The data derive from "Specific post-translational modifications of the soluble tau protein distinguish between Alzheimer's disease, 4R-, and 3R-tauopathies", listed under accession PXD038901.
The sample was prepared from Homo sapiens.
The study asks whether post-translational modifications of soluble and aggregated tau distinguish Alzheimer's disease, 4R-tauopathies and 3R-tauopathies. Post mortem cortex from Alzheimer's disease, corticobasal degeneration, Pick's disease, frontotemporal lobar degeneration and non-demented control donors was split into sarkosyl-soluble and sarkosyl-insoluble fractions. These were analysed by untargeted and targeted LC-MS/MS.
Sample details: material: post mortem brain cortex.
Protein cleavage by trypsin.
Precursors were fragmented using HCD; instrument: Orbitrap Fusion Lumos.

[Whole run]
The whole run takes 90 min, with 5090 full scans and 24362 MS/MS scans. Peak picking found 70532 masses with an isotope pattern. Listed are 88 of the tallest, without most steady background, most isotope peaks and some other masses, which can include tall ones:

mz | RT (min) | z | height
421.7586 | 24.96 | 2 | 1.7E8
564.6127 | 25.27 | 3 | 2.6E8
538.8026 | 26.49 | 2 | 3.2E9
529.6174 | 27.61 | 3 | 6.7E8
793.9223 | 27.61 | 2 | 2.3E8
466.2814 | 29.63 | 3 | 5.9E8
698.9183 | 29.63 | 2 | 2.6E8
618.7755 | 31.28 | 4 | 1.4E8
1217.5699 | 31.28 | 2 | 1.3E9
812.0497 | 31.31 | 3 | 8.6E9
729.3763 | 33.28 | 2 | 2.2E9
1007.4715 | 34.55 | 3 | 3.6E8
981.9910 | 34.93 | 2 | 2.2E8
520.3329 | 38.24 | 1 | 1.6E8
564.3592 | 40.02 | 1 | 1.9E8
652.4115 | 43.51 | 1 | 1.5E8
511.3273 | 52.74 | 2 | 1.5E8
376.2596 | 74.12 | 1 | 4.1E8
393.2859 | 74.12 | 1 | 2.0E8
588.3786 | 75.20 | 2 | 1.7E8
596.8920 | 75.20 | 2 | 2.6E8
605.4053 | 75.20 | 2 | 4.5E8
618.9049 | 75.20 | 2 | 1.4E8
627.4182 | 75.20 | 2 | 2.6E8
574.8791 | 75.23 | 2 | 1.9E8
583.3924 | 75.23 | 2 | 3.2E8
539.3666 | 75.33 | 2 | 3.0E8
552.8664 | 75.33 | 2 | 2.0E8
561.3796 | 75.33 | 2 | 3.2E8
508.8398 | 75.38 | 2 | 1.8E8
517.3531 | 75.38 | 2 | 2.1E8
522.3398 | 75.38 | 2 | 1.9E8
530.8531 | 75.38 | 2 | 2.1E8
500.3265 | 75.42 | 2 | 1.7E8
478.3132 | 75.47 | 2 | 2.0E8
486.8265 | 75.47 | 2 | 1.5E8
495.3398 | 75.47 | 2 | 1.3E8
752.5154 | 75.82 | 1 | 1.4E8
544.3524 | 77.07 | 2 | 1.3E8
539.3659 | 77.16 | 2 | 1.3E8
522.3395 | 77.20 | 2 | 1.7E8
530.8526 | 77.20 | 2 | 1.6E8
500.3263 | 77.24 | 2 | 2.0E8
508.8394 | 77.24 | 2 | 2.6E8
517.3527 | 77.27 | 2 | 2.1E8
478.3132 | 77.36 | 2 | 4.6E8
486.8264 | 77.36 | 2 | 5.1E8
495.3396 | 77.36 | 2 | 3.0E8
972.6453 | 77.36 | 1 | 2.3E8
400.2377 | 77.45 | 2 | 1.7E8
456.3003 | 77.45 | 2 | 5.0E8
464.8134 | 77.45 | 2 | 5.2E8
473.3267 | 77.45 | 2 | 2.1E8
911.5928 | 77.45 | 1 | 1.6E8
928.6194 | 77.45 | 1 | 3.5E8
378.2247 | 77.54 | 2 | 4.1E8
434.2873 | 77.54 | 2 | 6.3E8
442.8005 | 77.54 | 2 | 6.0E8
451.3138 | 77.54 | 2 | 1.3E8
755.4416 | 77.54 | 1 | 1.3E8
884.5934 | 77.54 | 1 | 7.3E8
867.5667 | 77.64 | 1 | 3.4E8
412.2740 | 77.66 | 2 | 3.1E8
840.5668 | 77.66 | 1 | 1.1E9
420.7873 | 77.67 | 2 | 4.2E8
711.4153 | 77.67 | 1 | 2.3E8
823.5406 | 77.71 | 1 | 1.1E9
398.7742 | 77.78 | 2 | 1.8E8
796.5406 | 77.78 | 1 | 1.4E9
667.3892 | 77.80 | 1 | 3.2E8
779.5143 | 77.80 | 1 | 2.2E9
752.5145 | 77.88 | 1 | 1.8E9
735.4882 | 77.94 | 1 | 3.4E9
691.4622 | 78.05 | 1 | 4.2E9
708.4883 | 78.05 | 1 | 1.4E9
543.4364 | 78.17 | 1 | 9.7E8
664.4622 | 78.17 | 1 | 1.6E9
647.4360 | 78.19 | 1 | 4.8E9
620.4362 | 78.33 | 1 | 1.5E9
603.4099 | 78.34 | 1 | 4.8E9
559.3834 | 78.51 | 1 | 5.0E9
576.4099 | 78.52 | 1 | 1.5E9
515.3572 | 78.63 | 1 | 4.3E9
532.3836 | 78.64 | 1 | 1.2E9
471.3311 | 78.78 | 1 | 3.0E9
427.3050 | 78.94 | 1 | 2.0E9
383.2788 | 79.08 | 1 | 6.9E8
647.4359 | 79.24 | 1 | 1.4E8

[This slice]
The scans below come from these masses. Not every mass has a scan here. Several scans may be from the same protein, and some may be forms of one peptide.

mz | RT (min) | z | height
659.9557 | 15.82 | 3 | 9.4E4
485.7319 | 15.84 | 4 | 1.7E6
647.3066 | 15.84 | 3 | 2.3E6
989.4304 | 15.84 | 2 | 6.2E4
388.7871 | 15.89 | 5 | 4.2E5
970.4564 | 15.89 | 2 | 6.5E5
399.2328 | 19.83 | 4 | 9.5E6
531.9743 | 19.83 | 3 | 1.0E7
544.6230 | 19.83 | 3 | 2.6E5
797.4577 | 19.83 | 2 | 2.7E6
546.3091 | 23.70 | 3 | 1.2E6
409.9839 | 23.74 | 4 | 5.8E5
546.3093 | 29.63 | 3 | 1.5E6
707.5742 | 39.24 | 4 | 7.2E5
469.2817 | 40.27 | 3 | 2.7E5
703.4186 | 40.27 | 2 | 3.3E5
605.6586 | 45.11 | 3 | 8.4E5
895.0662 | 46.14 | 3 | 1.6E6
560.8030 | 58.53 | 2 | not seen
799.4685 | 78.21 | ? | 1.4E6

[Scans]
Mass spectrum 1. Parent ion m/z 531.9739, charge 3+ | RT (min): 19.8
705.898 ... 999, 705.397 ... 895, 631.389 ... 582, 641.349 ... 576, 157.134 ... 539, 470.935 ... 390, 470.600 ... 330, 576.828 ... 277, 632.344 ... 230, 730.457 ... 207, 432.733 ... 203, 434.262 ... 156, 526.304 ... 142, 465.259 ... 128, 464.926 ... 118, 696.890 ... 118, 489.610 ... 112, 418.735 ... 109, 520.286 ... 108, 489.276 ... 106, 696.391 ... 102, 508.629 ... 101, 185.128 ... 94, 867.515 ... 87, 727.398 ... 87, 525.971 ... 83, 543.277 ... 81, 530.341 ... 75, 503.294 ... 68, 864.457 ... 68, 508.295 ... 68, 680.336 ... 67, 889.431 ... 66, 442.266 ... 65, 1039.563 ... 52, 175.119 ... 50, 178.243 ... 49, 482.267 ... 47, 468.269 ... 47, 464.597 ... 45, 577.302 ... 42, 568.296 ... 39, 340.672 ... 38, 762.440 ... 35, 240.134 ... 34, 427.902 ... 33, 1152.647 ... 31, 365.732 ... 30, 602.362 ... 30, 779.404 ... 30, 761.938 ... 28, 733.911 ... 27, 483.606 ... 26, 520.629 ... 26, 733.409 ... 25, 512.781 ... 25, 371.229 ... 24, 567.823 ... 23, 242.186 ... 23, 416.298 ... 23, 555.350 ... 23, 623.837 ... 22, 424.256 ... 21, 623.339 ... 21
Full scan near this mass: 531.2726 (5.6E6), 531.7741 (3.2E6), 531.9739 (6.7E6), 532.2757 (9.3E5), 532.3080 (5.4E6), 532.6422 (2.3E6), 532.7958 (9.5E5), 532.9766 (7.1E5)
Proposed sequence: AIKELGDHVTNLRK
Estimated confidence: very strong
Source protein: Ferritin heavy chain (FTH1, P02794)
Identified fragments:
mz,ion
705.898,y12++ M+1
705.397,y12++
631.389,y5
641.349,y11++
157.134,a2
470.935,y12+++ M+1
470.600,y12+++
576.828,y10++
632.344,y11-H2O++
730.457,y6
432.733,b8++
434.262,y7++
526.304,prec-NH3+++
696.890,y12-NH3++
520.286,y9++
696.391,y12-H2O++
508.629,y13+++ M+1
185.128,b2
867.515,y7
727.398,b7
525.971,prec-H2O+++
530.341,y4
864.457,b8
508.295,y13+++
442.266,b4
1039.563,y9
482.267,b9++
762.440,y13++ M+1
427.902,y11+++
1152.647,y10
365.732,y6++
761.938,y13++
371.229,IKE internal
567.823,y10-H2O++
242.186,IK internal
416.298,y3
555.350,b5
424.256,b4-H2O

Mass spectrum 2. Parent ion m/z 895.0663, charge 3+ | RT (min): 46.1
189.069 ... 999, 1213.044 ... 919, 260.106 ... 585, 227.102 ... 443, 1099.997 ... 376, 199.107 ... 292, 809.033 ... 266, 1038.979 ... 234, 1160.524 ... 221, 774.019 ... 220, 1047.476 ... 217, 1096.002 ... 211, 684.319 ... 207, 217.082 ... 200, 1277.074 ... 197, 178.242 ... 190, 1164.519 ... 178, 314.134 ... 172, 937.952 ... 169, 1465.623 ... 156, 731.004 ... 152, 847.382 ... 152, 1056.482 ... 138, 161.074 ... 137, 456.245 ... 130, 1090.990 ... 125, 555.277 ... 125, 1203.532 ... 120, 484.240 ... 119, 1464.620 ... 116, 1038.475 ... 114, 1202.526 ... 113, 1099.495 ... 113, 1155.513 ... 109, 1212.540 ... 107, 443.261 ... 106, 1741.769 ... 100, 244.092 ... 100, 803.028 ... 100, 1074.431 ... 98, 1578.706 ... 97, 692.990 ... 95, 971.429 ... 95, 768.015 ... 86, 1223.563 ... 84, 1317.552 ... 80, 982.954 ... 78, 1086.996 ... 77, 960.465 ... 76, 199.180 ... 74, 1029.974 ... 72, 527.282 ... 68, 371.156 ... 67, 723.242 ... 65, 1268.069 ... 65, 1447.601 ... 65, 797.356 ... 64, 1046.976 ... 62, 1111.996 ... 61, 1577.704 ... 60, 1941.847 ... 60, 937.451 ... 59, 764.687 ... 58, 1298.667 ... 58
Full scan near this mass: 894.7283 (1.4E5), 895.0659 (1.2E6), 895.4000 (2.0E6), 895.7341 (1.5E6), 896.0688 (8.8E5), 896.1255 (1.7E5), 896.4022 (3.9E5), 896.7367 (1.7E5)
Proposed sequence: MGAPESGLAEYLFDKHTLGDSDNES
Estimated confidence: strong
Source protein: Ferritin heavy chain (FTH1, P02794)
Identified fragments:
mz,ion
189.069,b2
260.106,b3
1047.476,y19-NH3++
217.082,y2-H2O
314.134,PES internal
1465.623,y13 M+1
161.074,a2
1090.990,y20-NH3++
555.277,PESGLA internal
1203.532,y22-H2O++
484.240,PESGL internal
1464.620,y13
1202.526,y11
1099.495,y20++
1155.513,y21-NH3++
1212.540,y22++
1074.431,y10
1578.706,y14 M+1
1317.552,y12
371.156,PESG internal
723.242,y7
1268.069,y24-NH3++
1447.601,y13-NH3
1046.976,y19-H2O++
1577.704,y14

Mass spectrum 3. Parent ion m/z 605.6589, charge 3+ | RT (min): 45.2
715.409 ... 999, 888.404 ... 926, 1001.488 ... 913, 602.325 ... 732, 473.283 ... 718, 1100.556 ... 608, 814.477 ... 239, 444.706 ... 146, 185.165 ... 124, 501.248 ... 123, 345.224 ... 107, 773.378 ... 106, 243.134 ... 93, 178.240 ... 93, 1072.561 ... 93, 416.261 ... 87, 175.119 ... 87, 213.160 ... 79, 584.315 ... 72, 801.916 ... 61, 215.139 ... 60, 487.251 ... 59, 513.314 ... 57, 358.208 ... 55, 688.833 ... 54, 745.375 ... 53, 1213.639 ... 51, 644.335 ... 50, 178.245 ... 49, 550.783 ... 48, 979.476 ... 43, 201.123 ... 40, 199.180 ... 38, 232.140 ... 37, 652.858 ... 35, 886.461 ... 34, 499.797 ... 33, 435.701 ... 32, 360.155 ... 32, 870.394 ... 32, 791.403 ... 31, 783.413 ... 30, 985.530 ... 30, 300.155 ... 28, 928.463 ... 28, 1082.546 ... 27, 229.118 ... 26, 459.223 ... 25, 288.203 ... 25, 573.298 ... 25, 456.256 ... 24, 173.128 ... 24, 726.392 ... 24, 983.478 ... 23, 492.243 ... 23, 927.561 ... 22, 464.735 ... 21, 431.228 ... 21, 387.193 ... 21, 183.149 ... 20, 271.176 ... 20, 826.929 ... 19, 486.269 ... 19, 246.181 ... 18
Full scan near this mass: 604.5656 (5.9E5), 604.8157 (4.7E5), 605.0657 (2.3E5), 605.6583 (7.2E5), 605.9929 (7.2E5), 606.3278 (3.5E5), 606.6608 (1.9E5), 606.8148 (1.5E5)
Proposed sequence: DTRLSAEDLVLEGAGLR
Estimated confidence: very strong
Source protein: Laminin subunit gamma-1 (LAMC1, P11047)
Identified fragments:
mz,ion
715.409,y7
888.404,b8
1001.488,b9
602.325,y6
473.283,y5
1100.556,b10
814.477,y8
444.706,b8++
185.165,LV-CO internal
501.248,b9++
345.224,y3
773.378,b7
243.134,LE internal
1072.561,a10
416.261,y4
175.119,y1
213.160,LV internal
584.315,y6-H2O
215.139,LE-CO internal
358.208,y7++
1213.639,b11
644.335,b6
550.783,b10++
201.123,LS internal
435.701,b8-H2O++
870.394,b8-H2O
300.155,LEG internal
1082.546,b10-H2O
229.118,DL internal
288.203,y2
573.298,b5
456.256,y5-NH3
173.128,LS-CO internal
983.478,b9-H2O
492.243,b9-H2O++
927.561,y9
387.193,b7++
271.176,y2-NH3
486.269,b4

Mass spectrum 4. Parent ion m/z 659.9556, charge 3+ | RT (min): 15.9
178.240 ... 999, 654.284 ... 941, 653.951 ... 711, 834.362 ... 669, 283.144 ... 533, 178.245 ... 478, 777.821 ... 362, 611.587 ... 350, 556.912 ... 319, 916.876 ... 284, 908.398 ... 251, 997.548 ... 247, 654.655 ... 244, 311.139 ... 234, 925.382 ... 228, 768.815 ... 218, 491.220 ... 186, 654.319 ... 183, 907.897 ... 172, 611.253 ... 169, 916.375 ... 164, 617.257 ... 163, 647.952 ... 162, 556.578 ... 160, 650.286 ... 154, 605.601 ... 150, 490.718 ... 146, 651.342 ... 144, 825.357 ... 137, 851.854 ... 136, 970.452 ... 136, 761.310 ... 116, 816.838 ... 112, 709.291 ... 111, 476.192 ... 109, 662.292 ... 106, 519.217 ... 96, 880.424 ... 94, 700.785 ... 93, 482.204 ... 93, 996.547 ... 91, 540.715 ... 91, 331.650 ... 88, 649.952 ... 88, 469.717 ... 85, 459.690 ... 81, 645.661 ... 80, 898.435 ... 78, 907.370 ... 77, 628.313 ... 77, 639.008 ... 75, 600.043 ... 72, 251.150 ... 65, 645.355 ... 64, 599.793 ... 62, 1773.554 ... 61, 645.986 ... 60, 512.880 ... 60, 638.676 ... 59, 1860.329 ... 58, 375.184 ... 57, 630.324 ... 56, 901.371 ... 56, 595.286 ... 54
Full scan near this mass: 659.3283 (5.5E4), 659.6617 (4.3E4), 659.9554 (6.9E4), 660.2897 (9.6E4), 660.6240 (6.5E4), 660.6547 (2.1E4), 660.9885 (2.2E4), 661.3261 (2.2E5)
Proposed sequence: YFLHQSHEEREHAEK + a calcium ion in place of two protons (+37.947 Da) (site open)
Estimated confidence: strong
Source protein: Ferritin heavy chain (FTH1, P02794)
Identified fragments:
mz,ion
654.284,prec-NH3+++
653.951,prec-H2O+++
834.362,y13++
283.144,a2
777.821,y12++
556.912,y13+++ M+1
916.876,b14++ M+1
908.398,y14++ M+1
311.139,b2
768.815,y12-H2O++
907.897,y14++
916.375,b14++
556.578,y13+++
605.601,y14+++
825.357,y13-H2O++
851.854,b13++
709.291,y11++
880.424,y7-H2O
540.715,b8++
898.435,y7
907.370,b14-H2O++
251.150,LH internal
595.286,y5-H2O

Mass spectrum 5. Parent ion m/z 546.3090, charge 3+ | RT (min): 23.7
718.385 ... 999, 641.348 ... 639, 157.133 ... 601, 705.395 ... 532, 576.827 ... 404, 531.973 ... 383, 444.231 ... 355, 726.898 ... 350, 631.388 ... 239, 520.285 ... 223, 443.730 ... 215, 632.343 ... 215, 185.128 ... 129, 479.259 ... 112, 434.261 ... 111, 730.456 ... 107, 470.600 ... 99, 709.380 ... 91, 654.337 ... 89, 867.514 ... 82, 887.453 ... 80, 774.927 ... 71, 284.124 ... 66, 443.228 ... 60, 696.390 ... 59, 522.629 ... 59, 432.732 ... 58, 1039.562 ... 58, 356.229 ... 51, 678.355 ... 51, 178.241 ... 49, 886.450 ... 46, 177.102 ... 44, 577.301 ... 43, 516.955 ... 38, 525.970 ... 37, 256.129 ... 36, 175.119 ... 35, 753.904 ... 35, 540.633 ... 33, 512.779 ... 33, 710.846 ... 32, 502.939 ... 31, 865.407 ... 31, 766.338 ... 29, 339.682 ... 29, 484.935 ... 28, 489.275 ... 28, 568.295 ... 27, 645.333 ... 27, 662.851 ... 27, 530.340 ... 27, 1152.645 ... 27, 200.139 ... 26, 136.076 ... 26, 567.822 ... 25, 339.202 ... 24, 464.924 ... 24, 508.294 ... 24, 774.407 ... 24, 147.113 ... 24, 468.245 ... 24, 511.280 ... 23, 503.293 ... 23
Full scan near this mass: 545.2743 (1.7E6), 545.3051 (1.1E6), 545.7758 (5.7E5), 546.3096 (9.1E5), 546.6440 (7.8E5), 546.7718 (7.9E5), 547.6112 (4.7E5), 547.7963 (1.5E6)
Against scan 1, this peptide measures about 43.01 Da heavier. The peaks in common include scan 1's y6, y7, y7++, y9, y9++, y10, y10++ and y11++. Moved by the same mass, divided by the ion's charge: that scan's y12++ to 726.898, y12+++ to 484.935, y13+++ to 522.629.
Proposed sequence: AIK[Carbamyl]ELGDHVTNLRK
Estimated confidence: strong
Source protein: Ferritin heavy chain (FTH1, P02794)
Identified fragments:
mz,ion
718.385,y12-NH3++
641.348,y11++
157.133,a2
576.827,y10++
726.898,y12++
631.388,y5
520.285,y9++
632.343,y11-H2O++
185.128,b2
434.261,y7++
730.456,y6
867.514,y7
774.927,y13-NH3++
522.629,y13+++
1039.562,y9
356.229,b3
540.633,prec-NH3+++
484.935,y12+++
530.340,y4
1152.645,y10
200.139,y3-NH3++
567.822,y10-H2O++
339.202,b3-NH3
147.113,y1
468.245,b4-NH3
511.280,y9-H2O++

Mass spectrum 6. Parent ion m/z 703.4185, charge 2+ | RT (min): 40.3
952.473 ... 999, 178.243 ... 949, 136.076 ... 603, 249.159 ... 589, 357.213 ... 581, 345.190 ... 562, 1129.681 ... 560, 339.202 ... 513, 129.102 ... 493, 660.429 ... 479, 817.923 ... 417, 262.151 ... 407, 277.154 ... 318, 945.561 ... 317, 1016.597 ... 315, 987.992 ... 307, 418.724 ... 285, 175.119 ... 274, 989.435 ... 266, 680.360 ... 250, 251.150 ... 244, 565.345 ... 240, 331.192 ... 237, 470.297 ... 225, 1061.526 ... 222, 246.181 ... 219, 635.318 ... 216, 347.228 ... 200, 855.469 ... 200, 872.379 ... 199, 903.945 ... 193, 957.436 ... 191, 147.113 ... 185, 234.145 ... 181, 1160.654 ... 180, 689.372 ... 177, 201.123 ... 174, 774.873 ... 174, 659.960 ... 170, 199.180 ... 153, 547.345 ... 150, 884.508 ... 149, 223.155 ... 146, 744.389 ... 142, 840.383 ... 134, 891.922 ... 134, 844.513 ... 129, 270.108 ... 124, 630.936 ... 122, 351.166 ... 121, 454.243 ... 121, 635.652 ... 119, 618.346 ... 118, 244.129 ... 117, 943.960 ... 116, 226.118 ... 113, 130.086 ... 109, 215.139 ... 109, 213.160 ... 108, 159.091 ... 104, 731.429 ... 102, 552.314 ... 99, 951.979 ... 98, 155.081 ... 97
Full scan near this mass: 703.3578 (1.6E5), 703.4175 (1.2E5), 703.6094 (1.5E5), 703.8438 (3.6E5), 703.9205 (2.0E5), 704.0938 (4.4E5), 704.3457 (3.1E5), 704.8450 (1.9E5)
Proposed sequence: YILATLLKEDVK
Estimated confidence: very strong
Source protein: Aspartate--tRNA ligase, mitochondrial (DARS2, Q6PI48)
Identified fragments:
mz,ion
136.076,immonium Y
249.159,a2
357.213,y6-H2O++
1129.681,y10
129.102,y1-H2O
277.154,b2
945.561,y8
1016.597,y9
565.345,y10++
246.181,y2
147.113,y1
1160.654,b10
844.513,y7
618.346,y5
130.086,y1-NH3
731.429,y6

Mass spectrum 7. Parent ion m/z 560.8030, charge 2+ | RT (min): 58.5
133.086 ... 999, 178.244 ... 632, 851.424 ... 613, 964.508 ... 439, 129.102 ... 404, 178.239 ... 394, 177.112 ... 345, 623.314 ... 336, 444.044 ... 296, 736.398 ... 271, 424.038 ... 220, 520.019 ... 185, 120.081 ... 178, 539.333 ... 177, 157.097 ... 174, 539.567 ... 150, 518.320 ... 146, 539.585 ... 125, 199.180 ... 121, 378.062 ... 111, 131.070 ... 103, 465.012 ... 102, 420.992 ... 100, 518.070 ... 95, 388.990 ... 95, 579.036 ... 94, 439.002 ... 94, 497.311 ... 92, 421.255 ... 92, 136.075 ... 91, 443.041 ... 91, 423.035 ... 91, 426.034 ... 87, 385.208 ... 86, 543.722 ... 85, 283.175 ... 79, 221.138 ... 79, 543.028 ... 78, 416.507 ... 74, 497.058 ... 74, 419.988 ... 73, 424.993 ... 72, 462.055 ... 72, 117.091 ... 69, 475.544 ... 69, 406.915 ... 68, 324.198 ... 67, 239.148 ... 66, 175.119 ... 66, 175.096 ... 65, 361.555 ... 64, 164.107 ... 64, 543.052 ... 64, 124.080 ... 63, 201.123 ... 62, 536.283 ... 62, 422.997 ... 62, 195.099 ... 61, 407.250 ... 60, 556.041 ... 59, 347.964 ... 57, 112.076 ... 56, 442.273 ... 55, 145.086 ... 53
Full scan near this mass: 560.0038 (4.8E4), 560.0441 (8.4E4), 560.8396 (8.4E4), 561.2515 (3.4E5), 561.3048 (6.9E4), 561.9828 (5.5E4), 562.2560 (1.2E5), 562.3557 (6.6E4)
Proposed sequence: [Carbamyl]-IIDISDVFR
Estimated confidence: strong
Source protein: Aspartate--tRNA ligase, mitochondrial (DARS2, Q6PI48)
Identified fragments:
mz,ion
851.424,y7
964.508,y8
129.102,a1
623.314,y5
736.398,y6
120.081,immonium F
157.097,b1
421.255,y3
385.208,b3
175.119,y1
536.283,y4

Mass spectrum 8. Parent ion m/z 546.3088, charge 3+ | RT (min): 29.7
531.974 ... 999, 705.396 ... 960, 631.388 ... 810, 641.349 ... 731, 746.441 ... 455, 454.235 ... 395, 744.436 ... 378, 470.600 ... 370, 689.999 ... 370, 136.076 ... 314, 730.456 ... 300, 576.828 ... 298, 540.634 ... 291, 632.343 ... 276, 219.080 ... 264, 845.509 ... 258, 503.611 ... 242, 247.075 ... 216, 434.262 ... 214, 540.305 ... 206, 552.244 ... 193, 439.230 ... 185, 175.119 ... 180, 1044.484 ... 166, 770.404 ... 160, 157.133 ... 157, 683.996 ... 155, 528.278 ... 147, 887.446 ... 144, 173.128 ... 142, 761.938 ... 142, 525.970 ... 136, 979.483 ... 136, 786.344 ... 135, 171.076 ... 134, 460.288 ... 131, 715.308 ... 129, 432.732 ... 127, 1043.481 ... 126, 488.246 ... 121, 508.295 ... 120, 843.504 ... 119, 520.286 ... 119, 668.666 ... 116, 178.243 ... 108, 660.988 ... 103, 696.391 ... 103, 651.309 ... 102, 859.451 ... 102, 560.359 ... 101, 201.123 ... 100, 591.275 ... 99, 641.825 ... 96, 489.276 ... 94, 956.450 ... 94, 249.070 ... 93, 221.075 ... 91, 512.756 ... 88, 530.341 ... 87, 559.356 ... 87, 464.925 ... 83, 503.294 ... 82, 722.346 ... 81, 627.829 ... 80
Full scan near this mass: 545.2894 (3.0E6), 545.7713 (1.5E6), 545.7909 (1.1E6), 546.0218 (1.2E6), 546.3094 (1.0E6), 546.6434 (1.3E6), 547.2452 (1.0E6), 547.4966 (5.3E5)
The same precursor as scan 5, but 6 min later. A modification may sit on another residue here, which would move the fragments between the two sites. The peaks in common include scan 5's y4, y5, y6, y7++, y9++, y10++ and y11++.
Proposed sequence: [Carbamyl]-AIKELGDHVTNLRK
Estimated confidence: moderate
Source protein: Ferritin heavy chain (FTH1, P02794), if the peptide is right
Identified fragments:
mz,ion
705.396,y12++
631.388,y5
641.349,y11++
454.235,b8++
470.600,y12+++
730.456,y6
576.828,y10++
540.634,prec-NH3+++
632.343,y11-H2O++
434.262,y7++
540.305,prec-H2O+++
770.404,b7
761.938,y13++
508.295,y13+++
520.286,y9++
696.391,y12-H2O++
530.341,y4

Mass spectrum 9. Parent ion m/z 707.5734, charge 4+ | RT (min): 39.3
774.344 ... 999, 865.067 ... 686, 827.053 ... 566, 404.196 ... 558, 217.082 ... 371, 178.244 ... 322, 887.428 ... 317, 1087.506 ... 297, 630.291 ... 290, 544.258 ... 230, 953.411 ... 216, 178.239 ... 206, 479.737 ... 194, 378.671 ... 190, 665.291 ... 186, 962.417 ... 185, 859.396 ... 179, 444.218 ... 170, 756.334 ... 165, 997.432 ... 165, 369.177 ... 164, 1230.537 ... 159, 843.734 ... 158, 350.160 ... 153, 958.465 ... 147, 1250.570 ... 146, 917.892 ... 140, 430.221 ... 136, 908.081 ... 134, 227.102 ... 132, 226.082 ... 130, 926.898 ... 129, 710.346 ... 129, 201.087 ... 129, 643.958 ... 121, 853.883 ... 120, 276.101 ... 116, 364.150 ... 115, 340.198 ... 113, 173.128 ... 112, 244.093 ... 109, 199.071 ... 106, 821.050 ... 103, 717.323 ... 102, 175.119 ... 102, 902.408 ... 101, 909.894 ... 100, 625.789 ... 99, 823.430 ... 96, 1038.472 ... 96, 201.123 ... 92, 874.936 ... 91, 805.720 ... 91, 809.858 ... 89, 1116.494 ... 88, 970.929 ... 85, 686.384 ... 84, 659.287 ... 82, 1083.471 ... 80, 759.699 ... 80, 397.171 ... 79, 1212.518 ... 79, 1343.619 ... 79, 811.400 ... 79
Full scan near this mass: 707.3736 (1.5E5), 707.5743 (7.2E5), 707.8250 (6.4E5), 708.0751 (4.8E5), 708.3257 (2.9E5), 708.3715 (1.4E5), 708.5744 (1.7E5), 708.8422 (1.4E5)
Proposed sequence: KM[Oxidation]GAPESGLAEYLFDKHTLGDSDNES
Estimated confidence: very strong
Source protein: Ferritin heavy chain (FTH1, P02794)
Identified fragments:
mz,ion
774.344,b8
865.067,b24+++
827.053,b23+++
404.196,b4
217.082,y2-H2O
887.428,b9
1087.506,b11
630.291,b6
544.258,b11++
479.737,b10++
378.671,b8-H2O++
962.417,y17-NH3++
444.218,b9++
756.334,b8-H2O
350.160,b7-H2O++
958.465,b10
1250.570,b12
908.081,b25+++
227.102,PE internal
226.082,NE-H2O internal
926.898,y16-NH3++
710.346,b8-CH4SO
201.087,AE internal
276.101,M[Oxidation]GA internal
364.150,AEY internal
340.198,b4-CH4SO
244.093,NE internal
717.323,b7
625.789,b12++
823.430,b9-CH4SO
970.929,y17++
659.287,y12++
759.699,b21+++

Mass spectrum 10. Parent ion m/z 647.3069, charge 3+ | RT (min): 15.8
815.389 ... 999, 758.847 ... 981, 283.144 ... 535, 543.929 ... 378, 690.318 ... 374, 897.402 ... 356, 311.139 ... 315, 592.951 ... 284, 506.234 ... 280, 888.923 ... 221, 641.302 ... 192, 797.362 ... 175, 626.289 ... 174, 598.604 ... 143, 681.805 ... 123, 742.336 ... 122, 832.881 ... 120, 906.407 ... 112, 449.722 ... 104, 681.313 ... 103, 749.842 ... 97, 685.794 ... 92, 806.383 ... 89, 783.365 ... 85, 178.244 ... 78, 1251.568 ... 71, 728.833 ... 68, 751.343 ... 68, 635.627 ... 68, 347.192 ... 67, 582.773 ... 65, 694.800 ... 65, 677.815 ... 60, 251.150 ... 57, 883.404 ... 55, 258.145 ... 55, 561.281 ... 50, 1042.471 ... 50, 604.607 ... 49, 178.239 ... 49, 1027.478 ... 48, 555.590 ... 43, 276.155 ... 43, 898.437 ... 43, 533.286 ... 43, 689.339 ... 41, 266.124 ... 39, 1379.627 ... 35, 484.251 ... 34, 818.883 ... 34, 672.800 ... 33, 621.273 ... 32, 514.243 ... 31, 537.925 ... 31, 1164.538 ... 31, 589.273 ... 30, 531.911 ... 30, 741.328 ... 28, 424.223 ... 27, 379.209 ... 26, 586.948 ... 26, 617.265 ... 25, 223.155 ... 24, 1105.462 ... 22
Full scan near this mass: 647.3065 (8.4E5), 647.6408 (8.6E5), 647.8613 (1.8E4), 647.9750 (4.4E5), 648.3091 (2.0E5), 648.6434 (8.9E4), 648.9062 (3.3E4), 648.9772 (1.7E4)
Relative to scan 4, the neutral mass is about 37.95 Da lighter. Shared peaks include that scan's b2 and y7. Moved by the same mass, divided by the ion's charge: scan 4's b13++ to 832.881, b14++ to 897.402, y11++ to 690.318, y12++ to 758.847, y13++ to 815.389.
Proposed sequence: YFLHQSHEEREHAEK
Estimated confidence: very strong
Source protein: Ferritin heavy chain (FTH1, P02794)
Identified fragments:
mz,ion
815.389,y13++
758.847,y12++
283.144,a2
543.929,y13+++
690.318,y11++
897.402,b14++
311.139,b2
592.951,y14+++
506.234,y12+++
888.923,y14++
641.302,prec-H2O+++
797.362,b12++
626.289,y10++
681.805,y11-NH3++
832.881,b13++
449.722,y7++
681.313,y11-H2O++
749.842,y12-H2O++
806.383,y13-H2O++
1251.568,y10
728.833,b11++
347.192,y3
582.773,y9++
251.150,LH internal
258.145,y2-H2O
561.281,b4
1042.471,b8
1027.478,y8
276.155,y2
898.437,y7
533.286,a4
689.339,b5
266.124,HQ internal
1379.627,y11
484.251,y4
514.243,y8++
1164.538,y9
424.223,b3
379.209,LHQ internal
223.155,LH-CO internal

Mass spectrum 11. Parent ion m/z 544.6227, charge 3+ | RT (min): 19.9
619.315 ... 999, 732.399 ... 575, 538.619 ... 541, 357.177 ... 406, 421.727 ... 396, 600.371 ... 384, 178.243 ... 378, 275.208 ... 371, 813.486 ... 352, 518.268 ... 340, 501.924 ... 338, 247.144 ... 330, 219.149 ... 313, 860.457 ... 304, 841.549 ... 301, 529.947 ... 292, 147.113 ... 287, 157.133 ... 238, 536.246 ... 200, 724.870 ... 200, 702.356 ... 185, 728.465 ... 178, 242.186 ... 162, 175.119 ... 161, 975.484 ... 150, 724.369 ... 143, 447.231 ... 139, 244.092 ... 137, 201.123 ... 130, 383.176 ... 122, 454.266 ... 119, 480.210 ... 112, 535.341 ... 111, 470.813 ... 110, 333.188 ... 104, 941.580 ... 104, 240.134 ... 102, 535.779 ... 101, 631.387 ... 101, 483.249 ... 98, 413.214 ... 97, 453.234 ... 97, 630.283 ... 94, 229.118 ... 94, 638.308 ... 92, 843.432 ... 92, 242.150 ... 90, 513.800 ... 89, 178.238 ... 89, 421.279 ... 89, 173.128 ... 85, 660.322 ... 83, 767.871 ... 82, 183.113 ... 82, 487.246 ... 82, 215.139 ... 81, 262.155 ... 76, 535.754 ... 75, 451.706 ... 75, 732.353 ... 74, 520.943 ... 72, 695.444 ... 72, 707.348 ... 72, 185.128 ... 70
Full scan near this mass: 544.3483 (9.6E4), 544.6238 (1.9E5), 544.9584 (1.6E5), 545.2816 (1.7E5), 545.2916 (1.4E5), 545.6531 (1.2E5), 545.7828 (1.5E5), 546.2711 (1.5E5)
Proposed sequence: AIKELGDHVTNLRK plus a calcium ion in place of two protons (+37.947 Da), site not determined
Estimated confidence: weak
Source protein: Ferritin heavy chain (FTH1, P02794), if the peptide is right
Identified fragments:
mz,ion
538.619,prec-H2O+++
147.113,y1
157.133,a2
724.870,y12++ M+1
724.369,y12++
383.176,b7++
480.210,b4
631.387,y5
483.249,y12+++
660.322,y11++
451.706,b8++
520.943,y13+++
185.128,b2

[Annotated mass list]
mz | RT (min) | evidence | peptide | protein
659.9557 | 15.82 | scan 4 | YFLHQSHEEREHAEK with a calcium ion in place of two protons (+37.947 Da); the site is not settled | FTH1
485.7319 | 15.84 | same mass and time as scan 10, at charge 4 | YFLHQSHEEREHAEK | FTH1
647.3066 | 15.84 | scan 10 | YFLHQSHEEREHAEK | FTH1
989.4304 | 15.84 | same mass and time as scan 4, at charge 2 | YFLHQSHEEREHAEK plus a calcium ion in place of two protons (+37.947 Da), site not determined | FTH1
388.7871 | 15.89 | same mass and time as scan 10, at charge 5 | YFLHQSHEEREHAEK | FTH1
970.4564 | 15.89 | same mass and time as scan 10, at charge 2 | YFLHQSHEEREHAEK | FTH1
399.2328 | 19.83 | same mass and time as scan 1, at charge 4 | AIKELGDHVTNLRK | FTH1
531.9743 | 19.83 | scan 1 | AIKELGDHVTNLRK | FTH1
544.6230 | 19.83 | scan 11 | AIKELGDHVTNLRK, carrying a calcium ion in place of two protons (+37.947 Da) at an undetermined site (only a guess) | FTH1, if the peptide is right
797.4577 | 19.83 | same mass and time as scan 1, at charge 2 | AIKELGDHVTNLRK | FTH1
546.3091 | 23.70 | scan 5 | AIK[Carbamyl]ELGDHVTNLRK | FTH1
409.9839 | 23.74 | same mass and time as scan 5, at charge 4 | AIK[Carbamyl]ELGDHVTNLRK | FTH1
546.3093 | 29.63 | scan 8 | [Carbamyl]-AIKELGDHVTNLRK (uncertain) | FTH1, if the peptide is right
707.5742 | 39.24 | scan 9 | KM[Oxidation]GAPESGLAEYLFDKHTLGDSDNES | FTH1
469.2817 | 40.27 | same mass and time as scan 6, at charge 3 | YILATLLKEDVK | DARS2
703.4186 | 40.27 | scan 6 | YILATLLKEDVK | DARS2
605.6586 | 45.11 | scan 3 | DTRLSAEDLVLEGAGLR | LAMC1
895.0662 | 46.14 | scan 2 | MGAPESGLAEYLFDKHTLGDSDNES | FTH1
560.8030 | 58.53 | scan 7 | [Carbamyl]-IIDISDVFR | DARS2
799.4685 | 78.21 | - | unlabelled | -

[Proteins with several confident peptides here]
- Scans 1, 2, 4, 5, 9 and 10: 4 peptides of Ferritin heavy chain (FTH1, P02794). These scans cover residues 55-69 and 145-183 of its 183 residues. Scans 8 and 11 may belong here too.
- Scans 6 and 7: 2 peptides of Aspartate--tRNA ligase, mitochondrial (DARS2, Q6PI48). These scans cover residues 341-349 and 551-562 of its 645 residues.